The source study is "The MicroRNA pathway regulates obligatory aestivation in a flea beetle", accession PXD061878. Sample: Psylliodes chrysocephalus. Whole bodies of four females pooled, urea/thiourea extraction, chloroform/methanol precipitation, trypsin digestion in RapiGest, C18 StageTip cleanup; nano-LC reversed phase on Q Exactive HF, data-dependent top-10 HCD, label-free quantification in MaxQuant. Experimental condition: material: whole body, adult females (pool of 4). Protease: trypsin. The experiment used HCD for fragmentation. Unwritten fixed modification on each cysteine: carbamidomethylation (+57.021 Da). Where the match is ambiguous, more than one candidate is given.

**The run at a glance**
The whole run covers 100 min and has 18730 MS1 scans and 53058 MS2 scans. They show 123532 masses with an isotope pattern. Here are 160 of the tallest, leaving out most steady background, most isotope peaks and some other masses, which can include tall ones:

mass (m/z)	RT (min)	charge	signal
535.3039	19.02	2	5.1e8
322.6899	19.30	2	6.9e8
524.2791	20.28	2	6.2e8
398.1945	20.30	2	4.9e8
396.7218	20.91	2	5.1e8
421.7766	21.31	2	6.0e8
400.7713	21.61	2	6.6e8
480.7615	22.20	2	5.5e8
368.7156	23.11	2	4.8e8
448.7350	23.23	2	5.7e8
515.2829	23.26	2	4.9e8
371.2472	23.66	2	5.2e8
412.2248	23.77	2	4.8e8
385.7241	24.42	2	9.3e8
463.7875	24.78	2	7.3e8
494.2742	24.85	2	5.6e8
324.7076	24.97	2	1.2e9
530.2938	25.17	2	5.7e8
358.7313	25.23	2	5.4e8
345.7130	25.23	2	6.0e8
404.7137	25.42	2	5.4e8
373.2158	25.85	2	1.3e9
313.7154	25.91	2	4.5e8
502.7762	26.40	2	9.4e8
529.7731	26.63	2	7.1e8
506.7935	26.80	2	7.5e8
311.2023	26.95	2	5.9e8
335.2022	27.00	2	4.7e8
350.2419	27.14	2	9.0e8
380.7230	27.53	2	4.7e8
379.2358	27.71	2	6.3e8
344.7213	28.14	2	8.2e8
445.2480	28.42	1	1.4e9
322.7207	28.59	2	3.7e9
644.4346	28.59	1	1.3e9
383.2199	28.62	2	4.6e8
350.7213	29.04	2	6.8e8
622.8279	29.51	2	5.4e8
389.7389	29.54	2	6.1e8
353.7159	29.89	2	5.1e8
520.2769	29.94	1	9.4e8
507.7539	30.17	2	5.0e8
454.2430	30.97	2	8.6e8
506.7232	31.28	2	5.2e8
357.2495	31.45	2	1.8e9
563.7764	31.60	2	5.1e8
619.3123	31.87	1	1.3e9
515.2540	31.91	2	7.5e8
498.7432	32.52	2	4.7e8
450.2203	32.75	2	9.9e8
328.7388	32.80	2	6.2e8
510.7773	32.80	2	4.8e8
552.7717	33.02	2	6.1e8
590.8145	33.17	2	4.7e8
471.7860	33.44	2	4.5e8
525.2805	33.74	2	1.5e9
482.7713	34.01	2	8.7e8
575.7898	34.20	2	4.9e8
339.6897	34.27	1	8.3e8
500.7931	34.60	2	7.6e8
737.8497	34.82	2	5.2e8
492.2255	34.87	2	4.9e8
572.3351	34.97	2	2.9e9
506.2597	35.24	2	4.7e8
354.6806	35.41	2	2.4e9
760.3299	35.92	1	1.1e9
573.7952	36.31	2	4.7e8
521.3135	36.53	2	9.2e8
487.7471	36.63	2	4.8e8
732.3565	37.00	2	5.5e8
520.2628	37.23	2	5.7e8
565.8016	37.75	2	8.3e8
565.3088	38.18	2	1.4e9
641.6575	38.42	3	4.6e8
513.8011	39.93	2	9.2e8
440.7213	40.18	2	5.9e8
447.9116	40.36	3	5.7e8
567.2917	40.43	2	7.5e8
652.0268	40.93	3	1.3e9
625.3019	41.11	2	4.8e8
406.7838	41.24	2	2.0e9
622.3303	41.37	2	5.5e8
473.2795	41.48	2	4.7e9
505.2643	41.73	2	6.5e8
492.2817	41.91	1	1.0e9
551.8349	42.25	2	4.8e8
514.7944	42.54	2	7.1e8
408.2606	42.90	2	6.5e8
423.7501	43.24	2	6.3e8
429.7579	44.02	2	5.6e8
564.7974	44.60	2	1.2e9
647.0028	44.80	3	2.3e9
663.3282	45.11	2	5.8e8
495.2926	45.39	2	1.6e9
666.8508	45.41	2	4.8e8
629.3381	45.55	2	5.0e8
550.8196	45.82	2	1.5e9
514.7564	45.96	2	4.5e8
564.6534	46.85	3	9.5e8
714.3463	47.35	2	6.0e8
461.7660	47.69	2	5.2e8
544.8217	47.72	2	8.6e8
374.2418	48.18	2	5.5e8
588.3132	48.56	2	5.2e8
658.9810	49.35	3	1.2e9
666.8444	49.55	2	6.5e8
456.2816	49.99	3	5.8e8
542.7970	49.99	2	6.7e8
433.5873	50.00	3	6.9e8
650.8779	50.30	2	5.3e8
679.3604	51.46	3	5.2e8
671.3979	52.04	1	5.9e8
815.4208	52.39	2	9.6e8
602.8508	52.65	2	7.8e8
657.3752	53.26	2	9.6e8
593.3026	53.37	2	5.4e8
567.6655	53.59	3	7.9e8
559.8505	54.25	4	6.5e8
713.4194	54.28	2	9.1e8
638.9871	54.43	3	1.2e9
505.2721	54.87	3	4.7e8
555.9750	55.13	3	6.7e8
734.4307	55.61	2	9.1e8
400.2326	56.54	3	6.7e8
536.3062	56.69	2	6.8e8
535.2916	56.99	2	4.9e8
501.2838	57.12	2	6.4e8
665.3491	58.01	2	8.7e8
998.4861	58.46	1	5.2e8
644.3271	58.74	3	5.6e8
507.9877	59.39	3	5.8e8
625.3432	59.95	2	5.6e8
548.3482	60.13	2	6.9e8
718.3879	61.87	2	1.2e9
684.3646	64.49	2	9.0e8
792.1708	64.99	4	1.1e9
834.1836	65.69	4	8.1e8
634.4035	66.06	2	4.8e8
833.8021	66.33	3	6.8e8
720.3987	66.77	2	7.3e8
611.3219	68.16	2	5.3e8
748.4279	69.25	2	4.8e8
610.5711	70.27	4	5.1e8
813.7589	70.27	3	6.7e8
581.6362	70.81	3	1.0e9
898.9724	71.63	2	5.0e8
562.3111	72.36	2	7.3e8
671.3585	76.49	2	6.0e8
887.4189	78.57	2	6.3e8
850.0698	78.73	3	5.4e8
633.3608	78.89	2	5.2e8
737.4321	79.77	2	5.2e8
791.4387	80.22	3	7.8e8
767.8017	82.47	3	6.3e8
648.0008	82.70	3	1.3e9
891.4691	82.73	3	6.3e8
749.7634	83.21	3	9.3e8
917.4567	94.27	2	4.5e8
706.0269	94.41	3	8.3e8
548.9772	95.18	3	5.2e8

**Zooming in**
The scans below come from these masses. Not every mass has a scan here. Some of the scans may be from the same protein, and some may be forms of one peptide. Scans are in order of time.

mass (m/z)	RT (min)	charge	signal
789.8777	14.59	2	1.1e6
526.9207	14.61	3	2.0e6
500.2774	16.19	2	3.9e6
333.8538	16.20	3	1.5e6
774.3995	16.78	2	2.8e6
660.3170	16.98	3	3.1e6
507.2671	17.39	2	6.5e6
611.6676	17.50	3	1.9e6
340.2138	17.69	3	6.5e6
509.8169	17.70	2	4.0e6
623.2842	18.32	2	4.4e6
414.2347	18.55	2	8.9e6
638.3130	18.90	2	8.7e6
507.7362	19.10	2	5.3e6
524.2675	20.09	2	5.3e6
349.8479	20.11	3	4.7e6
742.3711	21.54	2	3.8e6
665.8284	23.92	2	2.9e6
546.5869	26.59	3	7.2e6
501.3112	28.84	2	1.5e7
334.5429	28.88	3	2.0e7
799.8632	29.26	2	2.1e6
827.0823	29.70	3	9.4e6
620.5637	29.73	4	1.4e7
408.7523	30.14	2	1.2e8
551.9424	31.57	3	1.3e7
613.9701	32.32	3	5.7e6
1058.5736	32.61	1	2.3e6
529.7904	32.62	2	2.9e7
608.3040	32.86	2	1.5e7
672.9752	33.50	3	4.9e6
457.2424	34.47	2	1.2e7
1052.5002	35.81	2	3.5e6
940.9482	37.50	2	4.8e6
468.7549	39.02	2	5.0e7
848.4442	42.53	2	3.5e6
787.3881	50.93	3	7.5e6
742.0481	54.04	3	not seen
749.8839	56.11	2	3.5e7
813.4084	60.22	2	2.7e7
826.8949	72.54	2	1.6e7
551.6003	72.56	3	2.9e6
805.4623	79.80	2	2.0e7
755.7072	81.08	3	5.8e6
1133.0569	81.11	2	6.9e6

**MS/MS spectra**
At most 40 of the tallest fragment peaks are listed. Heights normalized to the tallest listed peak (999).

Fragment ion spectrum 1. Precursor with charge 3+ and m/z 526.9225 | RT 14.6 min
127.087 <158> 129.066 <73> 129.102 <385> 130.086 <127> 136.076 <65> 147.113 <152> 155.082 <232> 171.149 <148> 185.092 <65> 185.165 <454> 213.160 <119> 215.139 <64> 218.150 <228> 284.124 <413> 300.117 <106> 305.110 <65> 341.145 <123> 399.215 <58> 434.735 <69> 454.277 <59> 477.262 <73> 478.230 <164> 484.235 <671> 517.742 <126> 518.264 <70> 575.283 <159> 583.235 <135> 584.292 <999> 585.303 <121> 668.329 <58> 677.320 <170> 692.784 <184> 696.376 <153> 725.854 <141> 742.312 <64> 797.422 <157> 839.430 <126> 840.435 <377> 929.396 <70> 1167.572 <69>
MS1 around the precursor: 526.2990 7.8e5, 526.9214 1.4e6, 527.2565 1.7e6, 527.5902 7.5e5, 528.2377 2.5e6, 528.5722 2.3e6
Call: AGPGEPSDATNQHVAK (high)
Fragment annotation:
147.11: y1
218.15: y2
454.28: y4
696.38: y6
797.42: y7
399.22: y7^2
434.74: y8^2
1167.57: y11
584.29: y11^2
677.32: y13^2
725.85: y14^2
484.24: y14^3
129.07: b2
129.10: y1-18
130.09: y1-17
575.28: y11-18^2
668.33: y13-18^2
284.12: int. PGE
300.12: int. PSD
341.15: int. GPGE
583.24: int. PGEPSD

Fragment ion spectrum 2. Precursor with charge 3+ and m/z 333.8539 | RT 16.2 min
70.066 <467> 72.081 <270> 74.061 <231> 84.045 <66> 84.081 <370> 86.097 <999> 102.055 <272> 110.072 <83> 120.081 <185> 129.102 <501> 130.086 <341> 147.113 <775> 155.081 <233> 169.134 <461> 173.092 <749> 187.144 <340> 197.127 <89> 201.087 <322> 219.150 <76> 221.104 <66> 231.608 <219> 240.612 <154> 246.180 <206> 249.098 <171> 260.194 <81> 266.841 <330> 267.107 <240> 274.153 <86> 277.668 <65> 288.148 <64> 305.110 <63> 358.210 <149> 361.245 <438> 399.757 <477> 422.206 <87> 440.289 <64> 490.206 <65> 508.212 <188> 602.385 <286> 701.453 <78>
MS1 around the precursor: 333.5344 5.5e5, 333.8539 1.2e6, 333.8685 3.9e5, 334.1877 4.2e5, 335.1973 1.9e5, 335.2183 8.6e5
Call: EHTGTLTIK (fairly high)
Fragment annotation:
147.11: y1
74.06: y1^2
260.19: y2
361.25: y3
267.11: b2
129.10: y1-18
130.09: y1-17
249.10: b2-18
508.21: b5-18
102.06: a1
84.05: immonium E-18
84.08: immonium K-17
86.10: immonium L/I
110.07: immonium H

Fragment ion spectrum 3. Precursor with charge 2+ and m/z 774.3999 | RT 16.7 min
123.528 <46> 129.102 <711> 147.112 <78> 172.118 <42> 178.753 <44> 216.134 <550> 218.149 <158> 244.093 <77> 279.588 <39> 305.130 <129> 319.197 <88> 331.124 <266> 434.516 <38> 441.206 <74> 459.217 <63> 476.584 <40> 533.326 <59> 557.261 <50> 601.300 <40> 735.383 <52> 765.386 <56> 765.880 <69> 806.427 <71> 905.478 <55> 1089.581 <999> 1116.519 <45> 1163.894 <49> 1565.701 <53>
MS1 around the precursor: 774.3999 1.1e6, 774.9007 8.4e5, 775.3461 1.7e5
Call: GGESKPSVASDTITAK (high)
Fragment annotation:
147.11: y1
218.15: y2
319.20: y3
533.33: y5
735.38: y7
806.43: y8
905.48: y9
1089.58: y11
244.09: b3
331.12: b4
459.22: b5
1116.52: b12
129.10: y1-18
441.21: b5-18
765.39: precursor-18^2
765.88: precursor-17^2
216.13: int. SK

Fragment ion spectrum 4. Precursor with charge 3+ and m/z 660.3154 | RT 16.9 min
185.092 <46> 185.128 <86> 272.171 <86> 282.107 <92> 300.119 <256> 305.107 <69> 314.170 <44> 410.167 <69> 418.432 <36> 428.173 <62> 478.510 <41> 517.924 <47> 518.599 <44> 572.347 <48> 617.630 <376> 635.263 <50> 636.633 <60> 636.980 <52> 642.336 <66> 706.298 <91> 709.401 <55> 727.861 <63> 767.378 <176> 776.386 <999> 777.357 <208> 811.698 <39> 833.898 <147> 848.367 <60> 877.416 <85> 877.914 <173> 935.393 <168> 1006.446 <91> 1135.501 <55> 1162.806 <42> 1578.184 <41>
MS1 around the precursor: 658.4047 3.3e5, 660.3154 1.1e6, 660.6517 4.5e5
Call: AGPSDPSEQTNWHTAKPR (fairly high)
Fragment annotation:
272.17: y2
572.35: y5
709.40: y6
727.86: y12^2
776.39: y13^2
833.90: y14^2
877.42: y15^2
617.63: y16^3
636.63: y17^3
428.17: b5
767.38: y13-18^2
410.17: b5-18
185.09: int. PS
282.11: int. PSD-18
300.12: int. PSD
877.91: y15^2+i
Likely interfering peptide: LAEASAAADESER (2+), giving b2 185.13, b3 314.17, y5 635.26, y6 706.30, y8 848.37, y10 1006.45

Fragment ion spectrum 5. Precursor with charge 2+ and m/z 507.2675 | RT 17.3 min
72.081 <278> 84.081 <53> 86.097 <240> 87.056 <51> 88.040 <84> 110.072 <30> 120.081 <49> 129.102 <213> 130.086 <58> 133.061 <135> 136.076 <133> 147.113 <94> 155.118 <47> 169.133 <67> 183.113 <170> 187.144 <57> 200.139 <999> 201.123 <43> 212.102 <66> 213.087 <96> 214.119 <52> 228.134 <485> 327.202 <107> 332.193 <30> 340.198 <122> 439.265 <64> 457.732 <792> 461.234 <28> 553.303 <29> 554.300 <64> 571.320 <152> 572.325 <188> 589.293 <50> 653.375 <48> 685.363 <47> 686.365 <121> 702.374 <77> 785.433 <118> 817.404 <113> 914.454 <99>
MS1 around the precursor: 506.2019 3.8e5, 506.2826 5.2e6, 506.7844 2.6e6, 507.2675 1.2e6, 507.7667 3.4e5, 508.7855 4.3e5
Call: VPDLQEGQK (high)
Fragment annotation:
147.11: y1
332.19: y3
461.23: y4
589.29: y5
702.37: y6
817.40: y7
914.45: y8
457.73: y8^2
553.30: b5
129.10: y1-18
130.09: y1-17
169.13: a2
72.08: immonium V
84.08: immonium K-17
86.10: immonium L/I
88.04: immonium D

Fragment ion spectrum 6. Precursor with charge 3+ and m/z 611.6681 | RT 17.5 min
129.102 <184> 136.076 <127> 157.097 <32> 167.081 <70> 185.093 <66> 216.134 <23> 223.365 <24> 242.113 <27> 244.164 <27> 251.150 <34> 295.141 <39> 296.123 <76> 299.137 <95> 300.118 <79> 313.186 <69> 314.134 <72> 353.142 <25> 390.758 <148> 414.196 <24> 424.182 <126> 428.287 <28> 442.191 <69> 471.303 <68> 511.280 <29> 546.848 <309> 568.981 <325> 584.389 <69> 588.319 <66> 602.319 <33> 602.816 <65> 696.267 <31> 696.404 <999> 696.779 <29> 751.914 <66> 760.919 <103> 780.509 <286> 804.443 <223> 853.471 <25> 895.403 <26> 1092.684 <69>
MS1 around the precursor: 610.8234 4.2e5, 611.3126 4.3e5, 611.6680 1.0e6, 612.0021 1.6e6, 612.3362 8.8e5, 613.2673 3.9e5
Call: AGPSEPSDPSKPVIAKPR (fairly high)
Fragment annotation:
471.30: y4
584.39: y5
780.51: y7
390.76: y7^2
1092.68: y10
546.85: y10^2
696.40: y13^2
760.92: y14^2
804.44: y15^2
568.98: y16^3
442.19: b5
751.91: y14-18^2
295.14: b4-18
424.18: b5-18
414.20: a5
157.10: int. PS-28
167.08: int. PS-18
185.09: int. PS
216.13: int. SK
242.11: int. GPS
296.12: int. PSE-18
300.12: int. PSD
313.19: int. PSK
314.13: int. PSE

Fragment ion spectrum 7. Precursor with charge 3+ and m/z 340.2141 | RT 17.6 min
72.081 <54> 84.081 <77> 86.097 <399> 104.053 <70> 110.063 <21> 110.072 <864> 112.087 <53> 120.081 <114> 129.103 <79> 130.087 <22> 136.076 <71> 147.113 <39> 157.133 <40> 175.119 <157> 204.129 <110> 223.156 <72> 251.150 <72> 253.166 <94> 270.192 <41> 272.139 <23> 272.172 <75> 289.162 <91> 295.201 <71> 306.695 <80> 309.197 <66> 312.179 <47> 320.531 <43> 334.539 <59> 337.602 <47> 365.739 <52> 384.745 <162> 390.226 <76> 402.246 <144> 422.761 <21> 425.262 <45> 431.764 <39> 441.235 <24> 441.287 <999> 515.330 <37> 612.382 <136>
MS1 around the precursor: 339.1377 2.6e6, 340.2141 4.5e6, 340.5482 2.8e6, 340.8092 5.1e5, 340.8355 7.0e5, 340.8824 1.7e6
Call: HLRPLINR (high)
Fragment annotation:
175.12: y1
289.16: y2
402.25: y3
515.33: y4
612.38: y5
306.70: y5^2
384.75: y6^2
441.29: y7^2
251.15: b2
204.13: b3^2
309.20: b5^2
365.74: b6^2
422.76: b7^2
390.23: b3-17
223.16: a2
334.54: precursor-17^3
270.19: int. LR
86.10: immonium L/I
110.07: immonium H
112.09: immonium R-17

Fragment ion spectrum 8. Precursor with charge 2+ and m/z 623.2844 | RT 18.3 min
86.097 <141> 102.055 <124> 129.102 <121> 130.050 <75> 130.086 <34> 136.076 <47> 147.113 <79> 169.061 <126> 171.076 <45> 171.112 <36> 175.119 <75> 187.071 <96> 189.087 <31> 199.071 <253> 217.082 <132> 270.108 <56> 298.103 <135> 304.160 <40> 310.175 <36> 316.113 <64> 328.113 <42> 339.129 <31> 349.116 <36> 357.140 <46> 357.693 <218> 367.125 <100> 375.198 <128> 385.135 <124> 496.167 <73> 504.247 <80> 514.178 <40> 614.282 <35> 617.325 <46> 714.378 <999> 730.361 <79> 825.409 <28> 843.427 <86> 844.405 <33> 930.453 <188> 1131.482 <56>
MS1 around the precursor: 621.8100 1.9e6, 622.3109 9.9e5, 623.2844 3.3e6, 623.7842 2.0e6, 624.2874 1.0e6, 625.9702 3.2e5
Call: EGESEPLEAER (high)
Fragment annotation:
175.12: y1
304.16: y2
375.20: y3
617.33: y5
714.38: y6
357.69: y6^2
843.43: y7
930.45: y8
187.07: b2
316.11: b3
825.41: y7-18
169.06: b2-18
298.10: b3-18
385.14: b4-18
514.18: b5-18
102.06: a1
614.28: precursor-18^2
189.09: int. ES-28
199.07: int. ES-18
217.08: int. ES
86.10: immonium L/I

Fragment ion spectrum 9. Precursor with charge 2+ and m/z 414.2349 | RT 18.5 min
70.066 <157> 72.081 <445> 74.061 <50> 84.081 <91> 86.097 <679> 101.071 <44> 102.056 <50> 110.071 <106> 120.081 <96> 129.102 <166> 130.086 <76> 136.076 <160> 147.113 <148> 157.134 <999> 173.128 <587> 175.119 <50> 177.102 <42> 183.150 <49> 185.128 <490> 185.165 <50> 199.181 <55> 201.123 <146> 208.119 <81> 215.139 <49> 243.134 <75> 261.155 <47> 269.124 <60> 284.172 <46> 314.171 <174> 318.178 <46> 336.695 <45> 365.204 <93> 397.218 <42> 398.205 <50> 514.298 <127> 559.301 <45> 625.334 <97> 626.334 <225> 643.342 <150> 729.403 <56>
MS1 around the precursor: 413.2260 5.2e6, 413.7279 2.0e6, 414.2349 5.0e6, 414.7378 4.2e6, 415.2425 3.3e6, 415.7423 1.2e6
Call: ALEVPGNK (fairly high)
Fragment annotation:
147.11: y1
261.16: y2
318.18: y3
208.12: y4^2
514.30: y5
643.34: y6
185.13: b2
314.17: b3
129.10: y1-18
130.09: y1-17
397.22: y4-18
398.21: y4-17
625.33: y6-18
157.13: a2
215.14: int. LE-28
243.13: int. LE
269.12: int. PGN
70.07: immonium P
72.08: immonium V
84.08: immonium K-17
86.10: immonium L/I
102.06: immonium E

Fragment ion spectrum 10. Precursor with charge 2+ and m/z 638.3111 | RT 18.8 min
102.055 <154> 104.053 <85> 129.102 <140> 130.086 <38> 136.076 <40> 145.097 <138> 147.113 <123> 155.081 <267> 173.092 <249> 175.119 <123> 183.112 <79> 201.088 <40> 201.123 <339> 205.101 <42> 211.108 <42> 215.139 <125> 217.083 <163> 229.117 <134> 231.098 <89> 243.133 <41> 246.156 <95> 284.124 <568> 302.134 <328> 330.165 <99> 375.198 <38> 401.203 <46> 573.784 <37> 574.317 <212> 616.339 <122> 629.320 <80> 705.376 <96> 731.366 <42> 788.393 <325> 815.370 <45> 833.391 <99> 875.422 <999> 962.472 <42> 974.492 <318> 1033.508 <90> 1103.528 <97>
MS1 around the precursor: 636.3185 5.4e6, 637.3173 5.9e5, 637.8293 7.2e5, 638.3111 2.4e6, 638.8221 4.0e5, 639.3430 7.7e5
Call: ATEVSGDQLEAR (high)
Fragment annotation:
175.12: y1
246.16: y2
375.20: y3
616.34: y5
731.37: y6
788.39: y7
875.42: y8
974.49: y9
1103.53: y10
173.09: b2
302.13: b3
401.20: b4
155.08: b2-18
284.12: b3-18
145.10: a2
201.09: int. EA
201.12: int. EV-28
211.11: int. EV-18
215.14: int. LE-28
229.12: int. EV
231.10: int. TE
243.13: int. LE
330.17: int. TEV
102.06: immonium E

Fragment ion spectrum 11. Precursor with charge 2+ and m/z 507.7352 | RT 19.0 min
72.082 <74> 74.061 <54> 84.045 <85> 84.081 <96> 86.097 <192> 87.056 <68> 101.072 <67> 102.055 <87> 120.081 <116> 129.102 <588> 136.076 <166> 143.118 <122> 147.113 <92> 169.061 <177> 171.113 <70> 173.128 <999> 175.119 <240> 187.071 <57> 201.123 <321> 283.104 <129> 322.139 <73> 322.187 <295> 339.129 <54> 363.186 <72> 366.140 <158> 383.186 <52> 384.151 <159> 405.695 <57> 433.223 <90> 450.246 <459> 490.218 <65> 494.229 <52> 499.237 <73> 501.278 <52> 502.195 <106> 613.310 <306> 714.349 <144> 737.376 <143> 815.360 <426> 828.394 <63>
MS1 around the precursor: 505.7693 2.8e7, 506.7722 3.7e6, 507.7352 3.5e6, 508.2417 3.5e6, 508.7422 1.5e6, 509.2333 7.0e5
Call: EGNTYQFR (high)
Fragment annotation:
175.12: y1
322.19: y2
450.25: y3
613.31: y4
828.39: y6
187.07: b2
433.22: y3-17
405.70: y6-18^2
169.06: b2-18
283.10: b3-18
384.15: b4-18
102.06: a1
74.06: immonium T
84.05: immonium E-18
87.06: immonium N
101.07: immonium Q
120.08: immonium F
136.08: immonium Y

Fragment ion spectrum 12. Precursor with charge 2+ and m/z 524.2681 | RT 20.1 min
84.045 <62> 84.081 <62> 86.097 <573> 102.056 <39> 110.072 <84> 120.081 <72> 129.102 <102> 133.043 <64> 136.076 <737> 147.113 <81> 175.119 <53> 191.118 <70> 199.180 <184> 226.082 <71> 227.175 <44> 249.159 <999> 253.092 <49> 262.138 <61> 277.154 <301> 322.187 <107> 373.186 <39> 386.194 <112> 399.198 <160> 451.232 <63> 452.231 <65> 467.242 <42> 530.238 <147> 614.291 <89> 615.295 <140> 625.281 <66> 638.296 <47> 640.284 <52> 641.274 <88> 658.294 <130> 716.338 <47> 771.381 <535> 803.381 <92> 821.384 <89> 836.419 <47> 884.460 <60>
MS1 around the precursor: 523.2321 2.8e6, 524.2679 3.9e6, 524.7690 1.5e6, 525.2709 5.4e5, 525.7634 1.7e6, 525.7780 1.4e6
Call: YIIQMHDK (high)
Fragment annotation:
147.11: y1
262.14: y2
399.20: y3
530.24: y4
658.29: y5
771.38: y6
386.19: y6^2
884.46: y7
277.15: b2
129.10: y1-18
640.28: y5-18
641.27: y5-17
249.16: a2
199.18: int. II-28
227.18: int. II
253.09: int. HD
84.05: immonium Q-17
84.08: immonium K-17
86.10: immonium L/I
110.07: immonium H
136.08: immonium Y

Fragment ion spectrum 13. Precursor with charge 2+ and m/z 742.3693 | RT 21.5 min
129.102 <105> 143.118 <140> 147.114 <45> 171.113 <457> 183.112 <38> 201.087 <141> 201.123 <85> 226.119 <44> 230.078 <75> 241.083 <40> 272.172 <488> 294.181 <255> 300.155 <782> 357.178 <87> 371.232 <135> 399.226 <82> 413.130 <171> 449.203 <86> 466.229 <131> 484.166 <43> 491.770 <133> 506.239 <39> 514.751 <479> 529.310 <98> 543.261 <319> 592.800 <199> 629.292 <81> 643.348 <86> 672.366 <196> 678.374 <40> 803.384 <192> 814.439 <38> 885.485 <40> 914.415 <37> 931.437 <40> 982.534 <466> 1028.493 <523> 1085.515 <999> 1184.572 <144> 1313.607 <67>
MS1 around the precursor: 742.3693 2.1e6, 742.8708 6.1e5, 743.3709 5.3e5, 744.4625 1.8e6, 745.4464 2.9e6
Call: VAEVGPQCNGTVPR (high)
Fragment annotation:
272.17: y2
529.31: y5
643.35: y6
803.38: y7
931.44: y8
466.23: y8^2
1028.49: y9
514.75: y9^2
1085.52: y10
543.26: y10^2
592.80: y11^2
171.11: b2
300.16: b3
399.23: b4
914.42: y8-17
506.24: y9-17^2
143.12: a2
371.23: a4
183.11: int. TV-18
201.09: int. AE
201.12: int. TV
226.12: int. PQ
357.18: int. AEVG

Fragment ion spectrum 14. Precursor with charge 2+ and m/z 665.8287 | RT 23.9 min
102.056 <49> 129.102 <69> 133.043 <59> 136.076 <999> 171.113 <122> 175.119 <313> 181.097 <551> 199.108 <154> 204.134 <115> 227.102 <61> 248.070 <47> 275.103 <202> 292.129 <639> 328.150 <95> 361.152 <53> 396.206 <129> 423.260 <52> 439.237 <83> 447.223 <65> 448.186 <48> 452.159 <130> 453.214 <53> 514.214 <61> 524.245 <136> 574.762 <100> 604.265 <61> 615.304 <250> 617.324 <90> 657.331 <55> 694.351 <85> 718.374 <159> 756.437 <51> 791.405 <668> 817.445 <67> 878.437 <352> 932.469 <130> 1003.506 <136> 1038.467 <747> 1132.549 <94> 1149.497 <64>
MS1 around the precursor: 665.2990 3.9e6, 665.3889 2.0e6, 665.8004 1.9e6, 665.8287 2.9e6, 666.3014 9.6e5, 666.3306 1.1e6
Call: TPEADVTGLNEGK (high)
Fragment annotation:
204.13: y2
447.22: y4
617.32: y6
718.37: y7
817.45: y8
932.47: y9
1003.51: y10
1132.55: y11
615.30: y12^2
199.11: b2
328.15: b3
514.21: b5
129.10: y1-18
181.10: b2-18
171.11: a2
102.06: immonium E

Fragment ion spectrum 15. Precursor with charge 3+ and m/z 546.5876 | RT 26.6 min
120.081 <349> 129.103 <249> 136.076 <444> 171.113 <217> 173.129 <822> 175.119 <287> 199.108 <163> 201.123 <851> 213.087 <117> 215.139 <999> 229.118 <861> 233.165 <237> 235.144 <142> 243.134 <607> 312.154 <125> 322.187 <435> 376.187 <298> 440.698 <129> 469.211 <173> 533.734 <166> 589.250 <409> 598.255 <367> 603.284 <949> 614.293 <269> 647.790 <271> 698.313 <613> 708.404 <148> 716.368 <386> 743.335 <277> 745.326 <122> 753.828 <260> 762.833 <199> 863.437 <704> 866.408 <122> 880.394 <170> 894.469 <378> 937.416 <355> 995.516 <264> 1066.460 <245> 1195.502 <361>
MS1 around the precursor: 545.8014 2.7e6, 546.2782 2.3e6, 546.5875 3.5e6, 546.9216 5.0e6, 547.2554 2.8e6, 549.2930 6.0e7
Call: IETVEEGHEYEFR (high)
Fragment annotation:
175.12: y1
322.19: y2
614.29: y4
743.34: y5
880.39: y6
440.70: y6^2
937.42: y7
469.21: y7^2
1066.46: y8
533.73: y8^2
1195.50: y9
598.26: y9^2
647.79: y10^2
698.31: y11^2
762.83: y12^2
243.13: b2
589.25: y9-18^2
753.83: y12-18^2
215.14: a2
173.13: int. TV-28
201.12: int. TV
229.12: int. VE
120.08: immonium F
136.08: immonium Y

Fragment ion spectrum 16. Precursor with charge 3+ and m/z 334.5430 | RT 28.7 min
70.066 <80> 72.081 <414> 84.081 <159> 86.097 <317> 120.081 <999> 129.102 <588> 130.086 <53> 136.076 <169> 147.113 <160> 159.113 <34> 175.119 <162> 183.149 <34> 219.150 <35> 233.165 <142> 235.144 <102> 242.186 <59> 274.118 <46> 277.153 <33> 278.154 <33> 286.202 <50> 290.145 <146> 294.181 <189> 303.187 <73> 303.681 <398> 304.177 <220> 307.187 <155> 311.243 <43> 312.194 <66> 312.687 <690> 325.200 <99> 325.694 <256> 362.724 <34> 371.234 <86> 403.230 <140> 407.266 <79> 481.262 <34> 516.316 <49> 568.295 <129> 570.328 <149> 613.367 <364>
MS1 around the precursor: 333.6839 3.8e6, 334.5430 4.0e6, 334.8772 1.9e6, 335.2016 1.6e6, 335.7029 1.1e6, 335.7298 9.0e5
Call: FLKPLIDR (high)
Fragment annotation:
175.12: y1
290.15: y2
403.23: y3
516.32: y4
613.37: y5
307.19: y5^2
371.23: y6^2
362.72: y6-17^2
235.14: b4-17^2
233.17: a2
70.07: immonium P
84.08: immonium K-17
86.10: immonium L/I
120.08: immonium F

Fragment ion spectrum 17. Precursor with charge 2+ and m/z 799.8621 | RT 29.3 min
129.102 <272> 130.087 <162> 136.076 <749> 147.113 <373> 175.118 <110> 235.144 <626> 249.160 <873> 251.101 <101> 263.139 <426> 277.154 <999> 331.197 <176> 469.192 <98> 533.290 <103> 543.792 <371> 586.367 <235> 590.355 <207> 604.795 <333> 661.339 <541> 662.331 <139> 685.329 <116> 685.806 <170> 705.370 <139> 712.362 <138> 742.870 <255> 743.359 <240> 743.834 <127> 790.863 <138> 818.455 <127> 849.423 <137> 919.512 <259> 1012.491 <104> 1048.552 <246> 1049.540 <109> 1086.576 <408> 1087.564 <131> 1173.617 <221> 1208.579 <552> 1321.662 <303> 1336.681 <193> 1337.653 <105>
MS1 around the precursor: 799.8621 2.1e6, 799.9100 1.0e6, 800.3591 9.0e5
Call: IDNEDYHTSFVMK (fairly high)
Fragment annotation:
147.11: y1
849.42: y7
1012.49: y8
685.81: y11^2
129.10: y1-18
130.09: y1-17
136.08: immonium Y
Likely interfering peptide: YVYSPNQTITTPSK (2+), giving b2 263.14, y3 331.20, y5 533.29, y10 1086.58, y11 1173.62, y12 1336.68

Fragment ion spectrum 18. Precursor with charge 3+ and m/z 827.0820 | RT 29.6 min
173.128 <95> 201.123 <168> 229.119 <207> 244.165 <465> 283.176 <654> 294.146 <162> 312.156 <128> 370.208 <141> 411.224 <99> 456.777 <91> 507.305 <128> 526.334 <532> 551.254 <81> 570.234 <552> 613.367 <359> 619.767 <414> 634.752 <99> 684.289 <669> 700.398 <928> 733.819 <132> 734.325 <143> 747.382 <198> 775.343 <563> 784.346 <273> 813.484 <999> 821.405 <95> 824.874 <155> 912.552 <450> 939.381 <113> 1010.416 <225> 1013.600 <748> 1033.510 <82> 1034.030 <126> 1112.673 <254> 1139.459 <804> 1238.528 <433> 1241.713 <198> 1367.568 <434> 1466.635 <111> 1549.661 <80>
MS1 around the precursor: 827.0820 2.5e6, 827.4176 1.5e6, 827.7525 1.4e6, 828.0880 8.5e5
Call: AVNEHGSDEAEVEVTVLSSPGKPK (high)
Fragment annotation:
244.17: y2
526.33: y5
613.37: y6
700.40: y7
813.48: y8
912.55: y9
456.78: y9^2
1013.60: y10
507.31: y10^2
1112.67: y11
1241.71: y12
551.25: b5
939.38: b9
1010.42: b10
1139.46: b11
570.23: b11^2
1238.53: b12
619.77: b12^2
1367.57: b13
684.29: b13^2
1466.64: b14
733.82: b14^2
784.35: b15^2
775.34: b15-18^2
824.87: b16-18^2
821.41: precursor-17^3
173.13: int. VT-28
201.12: int. VT
229.12: int. EV
283.18: int. PGK
370.21: int. SPGK
734.33: b14^2+i

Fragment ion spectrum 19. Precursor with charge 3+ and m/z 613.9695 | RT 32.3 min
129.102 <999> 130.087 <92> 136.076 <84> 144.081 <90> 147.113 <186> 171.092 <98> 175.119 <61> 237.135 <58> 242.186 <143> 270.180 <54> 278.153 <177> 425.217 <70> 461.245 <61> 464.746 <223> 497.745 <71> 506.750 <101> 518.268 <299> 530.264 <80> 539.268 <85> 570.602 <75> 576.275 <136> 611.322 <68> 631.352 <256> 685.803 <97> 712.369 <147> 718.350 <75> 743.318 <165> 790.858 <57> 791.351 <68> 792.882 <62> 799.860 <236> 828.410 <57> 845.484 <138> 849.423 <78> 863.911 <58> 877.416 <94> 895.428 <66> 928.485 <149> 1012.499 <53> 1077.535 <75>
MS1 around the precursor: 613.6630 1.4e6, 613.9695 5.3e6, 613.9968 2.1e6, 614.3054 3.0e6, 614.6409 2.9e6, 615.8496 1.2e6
Compared with scan 17, the neutral mass is about 241.18 Da heavier. The peaks in common include that scan's y1, y7, y8 and y11^2.
Call: IKIDNEDYHTSFVMK (high)
Fragment annotation:
147.11: y1
278.15: y2
611.32: y5
712.37: y6
849.42: y7
425.22: y7^2
1012.50: y8
506.75: y8^2
685.80: y11^2
743.32: y12^2
799.86: y13^2
863.91: y14^2
576.28: y14^3
242.19: b2
828.41: b7
129.10: y1-18
130.09: y1-17
497.75: y8-18^2
790.86: y13-18^2
791.35: y13-17^2
136.08: immonium Y

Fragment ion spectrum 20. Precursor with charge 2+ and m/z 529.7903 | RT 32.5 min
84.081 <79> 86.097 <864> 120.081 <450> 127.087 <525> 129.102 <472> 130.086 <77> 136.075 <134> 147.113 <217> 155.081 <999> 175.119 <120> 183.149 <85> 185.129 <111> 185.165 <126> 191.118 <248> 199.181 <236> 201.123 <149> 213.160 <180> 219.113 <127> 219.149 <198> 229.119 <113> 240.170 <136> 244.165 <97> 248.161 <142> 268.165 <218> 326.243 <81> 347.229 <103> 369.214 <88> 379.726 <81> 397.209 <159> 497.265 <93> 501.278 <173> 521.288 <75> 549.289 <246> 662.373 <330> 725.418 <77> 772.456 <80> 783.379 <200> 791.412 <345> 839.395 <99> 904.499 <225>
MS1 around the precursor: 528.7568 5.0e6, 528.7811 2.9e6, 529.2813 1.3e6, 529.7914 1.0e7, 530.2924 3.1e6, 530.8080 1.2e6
Call: GPLEISDVTK (high)
Fragment annotation:
147.11: y1
248.16: y2
347.23: y3
549.29: y5
662.37: y6
791.41: y7
904.50: y8
501.28: y9^2
155.08: b2
268.17: b3
397.21: b4
129.10: y1-18
130.09: y1-17
127.09: a2
240.17: a3
369.21: a4
201.12: int. IS
84.08: immonium K-17
86.10: immonium L/I

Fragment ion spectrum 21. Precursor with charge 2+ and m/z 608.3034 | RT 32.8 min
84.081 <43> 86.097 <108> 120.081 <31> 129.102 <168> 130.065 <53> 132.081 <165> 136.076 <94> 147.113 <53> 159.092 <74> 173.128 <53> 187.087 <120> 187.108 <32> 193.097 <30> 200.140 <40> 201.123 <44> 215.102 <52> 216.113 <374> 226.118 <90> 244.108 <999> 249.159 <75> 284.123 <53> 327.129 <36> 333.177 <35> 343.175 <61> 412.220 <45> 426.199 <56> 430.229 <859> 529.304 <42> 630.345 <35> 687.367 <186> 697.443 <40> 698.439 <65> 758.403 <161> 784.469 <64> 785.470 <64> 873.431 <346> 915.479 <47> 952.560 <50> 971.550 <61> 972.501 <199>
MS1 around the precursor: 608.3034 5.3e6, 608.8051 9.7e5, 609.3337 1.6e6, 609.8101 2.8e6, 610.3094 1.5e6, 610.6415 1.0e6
Call: GWVDAGTVPGEK (high)
Fragment annotation:
147.11: y1
333.18: y3
430.23: y4
630.35: y6
687.37: y7
758.40: y8
873.43: y9
972.50: y10
244.11: b2
343.18: b3
129.10: y1-18
412.22: y4-18
216.11: a2
173.13: int. TV-28
187.11: int. VD-28
201.12: int. TV
215.10: int. VD
284.12: int. PGE
84.08: immonium K-17
159.09: immonium W

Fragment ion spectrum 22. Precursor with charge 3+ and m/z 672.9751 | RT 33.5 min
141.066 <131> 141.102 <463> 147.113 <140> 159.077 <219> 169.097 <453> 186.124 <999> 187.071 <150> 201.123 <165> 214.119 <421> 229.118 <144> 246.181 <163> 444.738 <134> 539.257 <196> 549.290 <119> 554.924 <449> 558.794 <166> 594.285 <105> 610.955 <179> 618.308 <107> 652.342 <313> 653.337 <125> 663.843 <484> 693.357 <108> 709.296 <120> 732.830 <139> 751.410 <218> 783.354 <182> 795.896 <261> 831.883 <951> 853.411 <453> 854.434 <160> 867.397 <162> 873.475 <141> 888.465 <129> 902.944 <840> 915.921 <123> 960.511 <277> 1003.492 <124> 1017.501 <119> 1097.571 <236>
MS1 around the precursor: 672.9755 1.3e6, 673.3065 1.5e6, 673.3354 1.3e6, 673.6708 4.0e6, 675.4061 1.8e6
Call: GEPAPTCTWYHVDQEVK (high)
Fragment annotation:
147.11: y1
246.18: y2
618.31: y5
854.43: y7
1017.50: y8
732.83: y11^2
783.35: y12^2
831.88: y13^2
867.40: y14^2
915.92: y15^2
610.96: y15^3
187.07: b2
159.08: a2

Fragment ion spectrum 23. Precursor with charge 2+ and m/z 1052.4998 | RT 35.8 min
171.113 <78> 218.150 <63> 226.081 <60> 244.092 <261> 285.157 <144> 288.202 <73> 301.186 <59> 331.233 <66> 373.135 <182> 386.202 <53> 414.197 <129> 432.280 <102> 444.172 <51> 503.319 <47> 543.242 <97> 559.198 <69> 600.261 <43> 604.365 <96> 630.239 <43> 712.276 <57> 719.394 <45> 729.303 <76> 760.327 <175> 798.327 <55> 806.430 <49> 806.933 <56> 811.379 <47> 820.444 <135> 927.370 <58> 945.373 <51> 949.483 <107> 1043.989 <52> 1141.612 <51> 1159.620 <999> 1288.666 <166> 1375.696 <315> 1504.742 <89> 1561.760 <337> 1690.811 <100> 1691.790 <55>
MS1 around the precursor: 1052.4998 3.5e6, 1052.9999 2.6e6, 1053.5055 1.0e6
Call: AVNEEGESEPLETDTATLAK (high)
Fragment annotation:
218.15: y2
331.23: y3
432.28: y4
503.32: y5
604.37: y6
719.39: y7
820.44: y8
949.48: y9
1159.62: y11
1288.67: y12
1375.70: y13
1504.74: y14
1561.76: y15
1690.81: y16
171.11: b2
285.16: b3
414.20: b4
543.24: b5
600.26: b6
729.30: b7
945.37: b9
1141.61: y11-18
712.28: b7-17
798.33: b8-18
927.37: b9-18
386.20: a4
1043.99: precursor-17^2
226.08: int. NE-18
244.09: int. NE
373.14: int. NEE

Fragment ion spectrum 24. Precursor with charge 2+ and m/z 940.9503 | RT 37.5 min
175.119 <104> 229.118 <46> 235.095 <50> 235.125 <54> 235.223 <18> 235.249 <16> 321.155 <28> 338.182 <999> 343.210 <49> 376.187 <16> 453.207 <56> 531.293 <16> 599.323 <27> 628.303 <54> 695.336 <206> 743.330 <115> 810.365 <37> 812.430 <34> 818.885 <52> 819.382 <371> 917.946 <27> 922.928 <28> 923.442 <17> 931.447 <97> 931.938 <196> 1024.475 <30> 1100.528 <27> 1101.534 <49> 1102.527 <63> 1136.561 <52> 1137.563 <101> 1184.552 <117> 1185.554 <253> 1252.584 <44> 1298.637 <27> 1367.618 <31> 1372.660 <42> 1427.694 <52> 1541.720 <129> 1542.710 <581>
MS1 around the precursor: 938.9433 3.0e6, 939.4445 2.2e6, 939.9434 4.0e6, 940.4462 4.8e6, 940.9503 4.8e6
Call: IENRDDINVDLEDYR selected as M+2 (high)
Fragment annotation:
175.12: y1
338.18: y2
453.21: y3
695.34: y5
810.37: y6
1136.56: y9
818.89: y13^2
628.30: b5
743.33: b6
1184.55: b10
1541.72: b13
321.16: y2-17
931.45: precursor-17^2
229.12: int. DI
819.38: y13^2+i
1137.56: y9+i
1185.55: b10+i

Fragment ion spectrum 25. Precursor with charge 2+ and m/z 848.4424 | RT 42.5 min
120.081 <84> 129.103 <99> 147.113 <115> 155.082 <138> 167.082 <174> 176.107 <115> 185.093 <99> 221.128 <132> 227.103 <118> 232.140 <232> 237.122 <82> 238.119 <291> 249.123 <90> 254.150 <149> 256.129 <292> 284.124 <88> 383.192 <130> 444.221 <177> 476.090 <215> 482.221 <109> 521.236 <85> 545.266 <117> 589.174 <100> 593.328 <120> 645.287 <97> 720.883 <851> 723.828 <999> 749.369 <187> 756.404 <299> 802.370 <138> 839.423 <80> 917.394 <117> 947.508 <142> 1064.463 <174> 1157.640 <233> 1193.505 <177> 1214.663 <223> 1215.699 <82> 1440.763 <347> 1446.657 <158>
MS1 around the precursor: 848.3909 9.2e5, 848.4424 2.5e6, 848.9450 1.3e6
Call: PSAPEGPLVVSDVTAEK (fairly high)
Fragment annotation:
147.11: y1
1157.64: y11
1214.66: y12
1440.76: y14
720.88: y14^2
756.40: y15^2
185.09: b2
256.13: b3
482.22: b5
749.37: b8
947.51: b10
129.10: y1-18
167.08: b2-18
238.12: b3-18
521.24: b6-18
839.42: precursor-18^2
155.08: int. GP
227.10: int. PE
284.12: int. PEG
593.33: int. PEGPLV

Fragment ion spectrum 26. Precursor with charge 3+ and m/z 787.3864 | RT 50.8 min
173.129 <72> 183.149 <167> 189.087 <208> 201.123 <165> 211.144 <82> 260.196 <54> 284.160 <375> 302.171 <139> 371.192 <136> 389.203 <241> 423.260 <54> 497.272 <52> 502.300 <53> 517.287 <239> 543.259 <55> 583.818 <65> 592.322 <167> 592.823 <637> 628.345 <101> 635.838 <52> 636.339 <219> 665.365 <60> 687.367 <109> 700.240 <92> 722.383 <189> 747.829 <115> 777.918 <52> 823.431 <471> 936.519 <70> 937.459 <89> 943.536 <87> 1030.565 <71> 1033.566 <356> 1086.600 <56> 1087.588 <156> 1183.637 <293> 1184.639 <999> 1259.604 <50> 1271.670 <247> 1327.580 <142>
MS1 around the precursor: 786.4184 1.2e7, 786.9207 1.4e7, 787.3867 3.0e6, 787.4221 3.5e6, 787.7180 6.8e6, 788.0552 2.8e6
Call: LKWEAPEDDGGEPITGYVVER (fairly high)
Fragment annotation:
502.30: y4
665.37: y5
722.38: y6
823.43: y7
936.52: y8
1033.57: y9
517.29: y9^2
628.35: b5
1327.58: b12
Likely interfering peptide: TSLSPGSGVVTYYLK (2+), giving b2 189.09, y2 260.20, b3 302.17, b4 389.20, y3 423.26, y5 687.37, y11 1183.64

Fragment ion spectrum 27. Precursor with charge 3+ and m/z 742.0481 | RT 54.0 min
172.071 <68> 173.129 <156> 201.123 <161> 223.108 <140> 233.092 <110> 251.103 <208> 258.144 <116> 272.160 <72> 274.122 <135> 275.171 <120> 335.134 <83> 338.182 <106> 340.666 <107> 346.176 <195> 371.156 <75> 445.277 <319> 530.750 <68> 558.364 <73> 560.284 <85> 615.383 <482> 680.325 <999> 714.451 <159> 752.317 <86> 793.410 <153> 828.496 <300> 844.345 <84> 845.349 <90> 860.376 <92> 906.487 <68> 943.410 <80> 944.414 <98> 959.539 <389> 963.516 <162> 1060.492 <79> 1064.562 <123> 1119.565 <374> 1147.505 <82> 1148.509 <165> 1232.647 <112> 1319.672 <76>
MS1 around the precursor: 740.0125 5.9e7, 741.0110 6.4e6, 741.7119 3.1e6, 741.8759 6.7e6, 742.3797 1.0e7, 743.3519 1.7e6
Call: LSPDGKGEFEVTGLIPGSEYK selected as M+1 (fairly high)
Fragment annotation:
680.33: y6
340.67: y6^2
793.41: y7
906.49: y8
963.52: y9
1064.56: y10
201.12: b2
1060.49: b10
530.75: b10^2
173.13: a2
258.14: int. VTG
272.16: int. TGL
371.16: int. PGSE

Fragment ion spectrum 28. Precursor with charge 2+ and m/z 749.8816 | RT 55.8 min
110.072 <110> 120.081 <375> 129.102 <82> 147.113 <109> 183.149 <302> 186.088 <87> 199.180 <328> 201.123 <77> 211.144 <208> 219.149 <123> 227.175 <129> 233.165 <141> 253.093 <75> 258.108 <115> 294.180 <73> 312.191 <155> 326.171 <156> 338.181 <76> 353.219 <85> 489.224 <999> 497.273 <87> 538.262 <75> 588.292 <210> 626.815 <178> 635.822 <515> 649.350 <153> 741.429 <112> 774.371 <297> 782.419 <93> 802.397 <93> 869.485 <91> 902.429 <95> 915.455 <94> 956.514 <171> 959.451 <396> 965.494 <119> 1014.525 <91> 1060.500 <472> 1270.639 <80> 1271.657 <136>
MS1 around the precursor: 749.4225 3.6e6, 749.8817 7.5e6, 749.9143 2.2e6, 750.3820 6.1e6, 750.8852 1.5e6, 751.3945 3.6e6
Call: LDPLTGQWVPCGR (fairly high)
Fragment annotation:
489.22: y4
588.29: y5
774.37: y6
902.43: y7
959.45: y8
1060.50: y9
1270.64: y11
635.82: y11^2
326.17: b3
626.82: y11-18^2
201.12: a2
183.15: int. PL-28
186.09: int. GQ
211.14: int. PL
294.18: int. PLT-18
312.19: int. PLT
497.27: int. PLTGQ

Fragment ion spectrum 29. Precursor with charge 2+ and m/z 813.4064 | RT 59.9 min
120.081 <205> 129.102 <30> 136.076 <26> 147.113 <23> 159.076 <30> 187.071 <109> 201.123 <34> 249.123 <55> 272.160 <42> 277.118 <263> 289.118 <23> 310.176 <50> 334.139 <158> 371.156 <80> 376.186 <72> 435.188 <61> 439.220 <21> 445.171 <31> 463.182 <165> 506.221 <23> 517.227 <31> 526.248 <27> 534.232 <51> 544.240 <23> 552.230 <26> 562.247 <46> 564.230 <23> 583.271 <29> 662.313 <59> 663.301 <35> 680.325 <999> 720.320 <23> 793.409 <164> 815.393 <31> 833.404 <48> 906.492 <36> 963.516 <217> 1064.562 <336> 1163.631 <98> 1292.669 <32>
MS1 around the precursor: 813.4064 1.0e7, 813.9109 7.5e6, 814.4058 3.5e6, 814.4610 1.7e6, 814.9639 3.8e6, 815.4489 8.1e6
Call: GEFEVTGLIPGSEYK (high)
Fragment annotation:
147.11: y1
310.18: y2
439.22: y3
526.25: y4
583.27: y5
680.33: y6
793.41: y7
906.49: y8
963.52: y9
1064.56: y10
1163.63: y11
1292.67: y12
187.07: b2
334.14: b3
463.18: b4
562.25: b5
663.30: b6
720.32: b7
833.40: b8
129.10: y1-18
662.31: y6-18
445.17: b4-18
544.24: b5-18
815.39: b8-18
159.08: a2
435.19: a4
201.12: int. VT
249.12: int. EF-28
272.16: int. TGL
277.12: int. EF
371.16: int. PGSE
376.19: int. FEV
120.08: immonium F
136.08: immonium Y

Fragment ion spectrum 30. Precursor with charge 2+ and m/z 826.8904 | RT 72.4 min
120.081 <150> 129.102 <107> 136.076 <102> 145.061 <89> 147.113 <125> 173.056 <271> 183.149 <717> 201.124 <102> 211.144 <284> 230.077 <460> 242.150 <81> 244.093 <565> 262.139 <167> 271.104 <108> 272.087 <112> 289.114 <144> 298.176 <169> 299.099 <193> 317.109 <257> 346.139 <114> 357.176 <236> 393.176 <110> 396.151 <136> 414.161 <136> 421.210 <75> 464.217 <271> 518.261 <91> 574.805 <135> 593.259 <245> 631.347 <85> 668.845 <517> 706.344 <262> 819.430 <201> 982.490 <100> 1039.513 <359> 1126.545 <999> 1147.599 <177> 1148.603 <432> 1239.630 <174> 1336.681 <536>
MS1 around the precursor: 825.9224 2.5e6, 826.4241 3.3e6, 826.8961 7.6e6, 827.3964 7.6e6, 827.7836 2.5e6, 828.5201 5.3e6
Call: DGGSPISGYIIEAMDK (fairly high)
Fragment annotation:
147.11: y1
262.14: y2
393.18: y3
464.22: y4
593.26: y5
706.34: y6
819.43: y7
982.49: y8
1039.51: y9
1126.55: y10
1239.63: y11
1336.68: y12
668.85: y12^2
173.06: b2
230.08: b3
317.11: b4
414.16: b5
129.10: y1-18
299.10: b4-18
396.15: b5-18
145.06: a2
289.11: a4
183.15: int. PI-28
201.12: int. IS
211.14: int. PI
298.18: int. SPI
421.21: int. ISGY
518.26: int. PISGY
631.35: int. PISGYI
136.08: immonium Y

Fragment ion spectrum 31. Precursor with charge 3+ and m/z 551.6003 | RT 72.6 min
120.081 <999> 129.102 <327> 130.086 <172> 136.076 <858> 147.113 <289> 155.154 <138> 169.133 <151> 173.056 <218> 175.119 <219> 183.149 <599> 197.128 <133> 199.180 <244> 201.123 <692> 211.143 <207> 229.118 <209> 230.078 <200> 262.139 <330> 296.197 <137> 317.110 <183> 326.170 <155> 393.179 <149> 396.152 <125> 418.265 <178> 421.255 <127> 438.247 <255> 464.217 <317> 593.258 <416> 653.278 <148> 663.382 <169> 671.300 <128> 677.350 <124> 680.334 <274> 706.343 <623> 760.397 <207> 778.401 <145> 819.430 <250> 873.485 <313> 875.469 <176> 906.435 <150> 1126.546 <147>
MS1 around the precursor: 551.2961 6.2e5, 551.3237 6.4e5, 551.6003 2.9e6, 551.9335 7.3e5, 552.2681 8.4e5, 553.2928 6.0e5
Same neutral mass as scan 30, at another charge and at about the same time. Recurring here: scan 30's y1, y2, y3, y4, y5, y6, y7 and y10.
Call: DGGSPISGYIIEAMDK (high)
Fragment annotation:
147.11: y1
262.14: y2
393.18: y3
464.22: y4
593.26: y5
706.34: y6
819.43: y7
1126.55: y10
173.06: b2
230.08: b3
317.11: b4
671.30: b8
129.10: y1-18
130.09: y1-17
396.15: b5-18
183.15: int. PI-28
201.12: int. IS
211.14: int. PI
136.08: immonium Y

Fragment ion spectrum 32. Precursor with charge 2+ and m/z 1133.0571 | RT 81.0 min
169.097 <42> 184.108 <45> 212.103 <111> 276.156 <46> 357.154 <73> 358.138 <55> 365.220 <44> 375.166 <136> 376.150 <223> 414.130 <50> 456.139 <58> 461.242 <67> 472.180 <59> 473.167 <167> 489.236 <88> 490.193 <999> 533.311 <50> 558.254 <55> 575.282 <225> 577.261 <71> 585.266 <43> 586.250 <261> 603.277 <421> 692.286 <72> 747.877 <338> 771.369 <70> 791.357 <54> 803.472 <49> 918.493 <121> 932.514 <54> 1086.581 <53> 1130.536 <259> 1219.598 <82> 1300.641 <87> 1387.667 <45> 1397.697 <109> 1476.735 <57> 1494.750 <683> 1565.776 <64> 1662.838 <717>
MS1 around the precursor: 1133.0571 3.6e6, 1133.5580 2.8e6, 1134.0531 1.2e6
Call: NPYDIPAPPGLPEIVDWDEK (high)
Fragment annotation:
276.16: y2
577.26: y4
692.29: y5
791.36: y6
1130.54: y9
1300.64: y11
1397.70: y12
1494.75: y13
747.88: y13^2
1565.78: y14
1662.84: y15
212.10: b2
375.17: b3
490.19: b4
603.28: b5
771.37: b7
1476.74: y13-18
357.15: b3-18
358.14: b3-17
472.18: b4-18
473.17: b4-17
585.27: b5-18
586.25: b5-17
184.11: a2
575.28: a5
169.10: int. PA
365.22: int. PPGL
376.15: int. PYD
489.24: int. PYDI
533.31: int. PAPPGL

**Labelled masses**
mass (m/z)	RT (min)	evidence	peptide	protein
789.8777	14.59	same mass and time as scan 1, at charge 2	AGPGEPSDATNQHVAK	non-specific serine/threonine protein kinase (A0A9P0CR31)
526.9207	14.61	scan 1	AGPGEPSDATNQHVAK	non-specific serine/threonine protein kinase (A0A9P0CR31)
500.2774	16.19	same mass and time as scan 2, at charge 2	EHTGTLTIK	non-specific serine/threonine protein kinase (A0A9P0CR31)
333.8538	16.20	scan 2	EHTGTLTIK	non-specific serine/threonine protein kinase (A0A9P0CR31)
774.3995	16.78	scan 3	GGESKPSVASDTITAK	non-specific serine/threonine protein kinase (A0A9P0CR31)
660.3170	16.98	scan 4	AGPSDPSEQTNWHTAKPR	non-specific serine/threonine protein kinase (A0A9P0CR31)
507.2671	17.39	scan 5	VPDLQEGQK	non-specific serine/threonine protein kinase (A0A9P0CR31)
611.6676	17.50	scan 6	AGPSEPSDPSKPVIAKPR	non-specific serine/threonine protein kinase (A0A9P0CR31)
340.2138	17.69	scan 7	HLRPLINR	non-specific serine/threonine protein kinase (A0A9P0CR31)
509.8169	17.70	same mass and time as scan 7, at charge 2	HLRPLINR	non-specific serine/threonine protein kinase (A0A9P0CR31)
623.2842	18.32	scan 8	EGESEPLEAER	non-specific serine/threonine protein kinase (A0A9P0CR31)
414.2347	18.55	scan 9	ALEVPGNK	non-specific serine/threonine protein kinase (A0A9P0CR31)
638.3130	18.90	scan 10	ATEVSGDQLEAR	non-specific serine/threonine protein kinase (A0A9P0CR31)
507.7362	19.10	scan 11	EGNTYQFR	non-specific serine/threonine protein kinase (A0A9P0CR31)
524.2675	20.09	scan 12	YIIQMHDK	non-specific serine/threonine protein kinase (A0A9P0CR31)
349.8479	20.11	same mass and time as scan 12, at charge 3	YIIQMHDK	non-specific serine/threonine protein kinase (A0A9P0CR31)
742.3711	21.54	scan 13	VAEVGPQCNGTVPR	non-specific serine/threonine protein kinase (A0A9P0CR31)
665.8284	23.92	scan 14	TPEADVTGLNEGK	non-specific serine/threonine protein kinase (A0A9P0CR31)
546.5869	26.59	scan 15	IETVEEGHEYEFR	non-specific serine/threonine protein kinase (A0A9P0CR31)
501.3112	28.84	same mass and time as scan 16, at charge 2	FLKPLIDR	non-specific serine/threonine protein kinase (A0A9P0CR31)
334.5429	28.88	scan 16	FLKPLIDR	non-specific serine/threonine protein kinase (A0A9P0CR31)
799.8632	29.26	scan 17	IDNEDYHTSFVMK	non-specific serine/threonine protein kinase (A0A9P0CR31)
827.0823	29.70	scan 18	AVNEHGSDEAEVEVTVLSSPGKPK	non-specific serine/threonine protein kinase (A0A9P0CR31)
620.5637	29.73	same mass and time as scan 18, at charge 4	AVNEHGSDEAEVEVTVLSSPGKPK	non-specific serine/threonine protein kinase (A0A9P0CR31)
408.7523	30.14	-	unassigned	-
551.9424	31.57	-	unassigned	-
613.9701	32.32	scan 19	IKIDNEDYHTSFVMK	non-specific serine/threonine protein kinase (A0A9P0CR31)
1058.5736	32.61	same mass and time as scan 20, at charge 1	GPLEISDVTK	non-specific serine/threonine protein kinase (A0A9P0CR31)
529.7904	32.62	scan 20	GPLEISDVTK	non-specific serine/threonine protein kinase (A0A9P0CR31)
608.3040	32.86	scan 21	GWVDAGTVPGEK	non-specific serine/threonine protein kinase (A0A9P0CR31)
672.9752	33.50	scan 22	GEPAPTCTWYHVDQEVK	non-specific serine/threonine protein kinase (A0A9P0CR31)
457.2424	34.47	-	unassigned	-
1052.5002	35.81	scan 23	AVNEEGESEPLETDTATLAK	non-specific serine/threonine protein kinase (A0A9P0CR31)
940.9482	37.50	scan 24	IENRDDINVDLEDYR selected as M+2	non-specific serine/threonine protein kinase (A0A9P0CR31)
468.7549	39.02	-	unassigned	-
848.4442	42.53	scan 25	PSAPEGPLVVSDVTAEK	non-specific serine/threonine protein kinase (A0A9P0CR31)
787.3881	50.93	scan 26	LKWEAPEDDGGEPITGYVVER	non-specific serine/threonine protein kinase (A0A9P0CR31)
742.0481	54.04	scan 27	LSPDGKGEFEVTGLIPGSEYK selected as M+1	non-specific serine/threonine protein kinase (A0A9P0CR31)
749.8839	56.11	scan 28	LDPLTGQWVPCGR	non-specific serine/threonine protein kinase (A0A9P0CR31)
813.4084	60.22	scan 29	GEFEVTGLIPGSEYK	non-specific serine/threonine protein kinase (A0A9P0CR31)
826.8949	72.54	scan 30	DGGSPISGYIIEAMDK	non-specific serine/threonine protein kinase (A0A9P0CR31)
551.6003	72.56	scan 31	DGGSPISGYIIEAMDK	non-specific serine/threonine protein kinase (A0A9P0CR31)
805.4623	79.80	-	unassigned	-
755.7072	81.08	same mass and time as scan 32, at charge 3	NPYDIPAPPGLPEIVDWDEK	non-specific serine/threonine protein kinase (A0A9P0CR31)
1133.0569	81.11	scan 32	NPYDIPAPPGLPEIVDWDEK	non-specific serine/threonine protein kinase (A0A9P0CR31)

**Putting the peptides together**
- Scans 1, 2, 3, 4, 5, 6, 7, 8, 9, 10, 11, 12, 13, 14, 15, 16, 17, 18, 19, 20, 21, 22, 23, 24, 25, 26, 27, 28, 29, 30, 31 and 32: 31 peptides of non-specific serine/threonine protein kinase (PSYICH_LOCUS4557, A0A9P0CR31). These scans cover residues 2660-2676, 2718-2738, 2817-2828, 2895-2911, 2944-2967, 3129-3136, 3143-3158, 3161-3168, 3335-3374, 3386-3401, 3409-3422, 3439-3464, 3559-3568, 3594-3606, 3633-3643, 3688-3695, 3699-3710, 3715-3727, 3734-3751, 3802-3816, 3868-3888, 3904-3916, 3998-4005, 4010-4018, 4029-4044, 4091-4105 and 4116-4124 of its 8904 residues.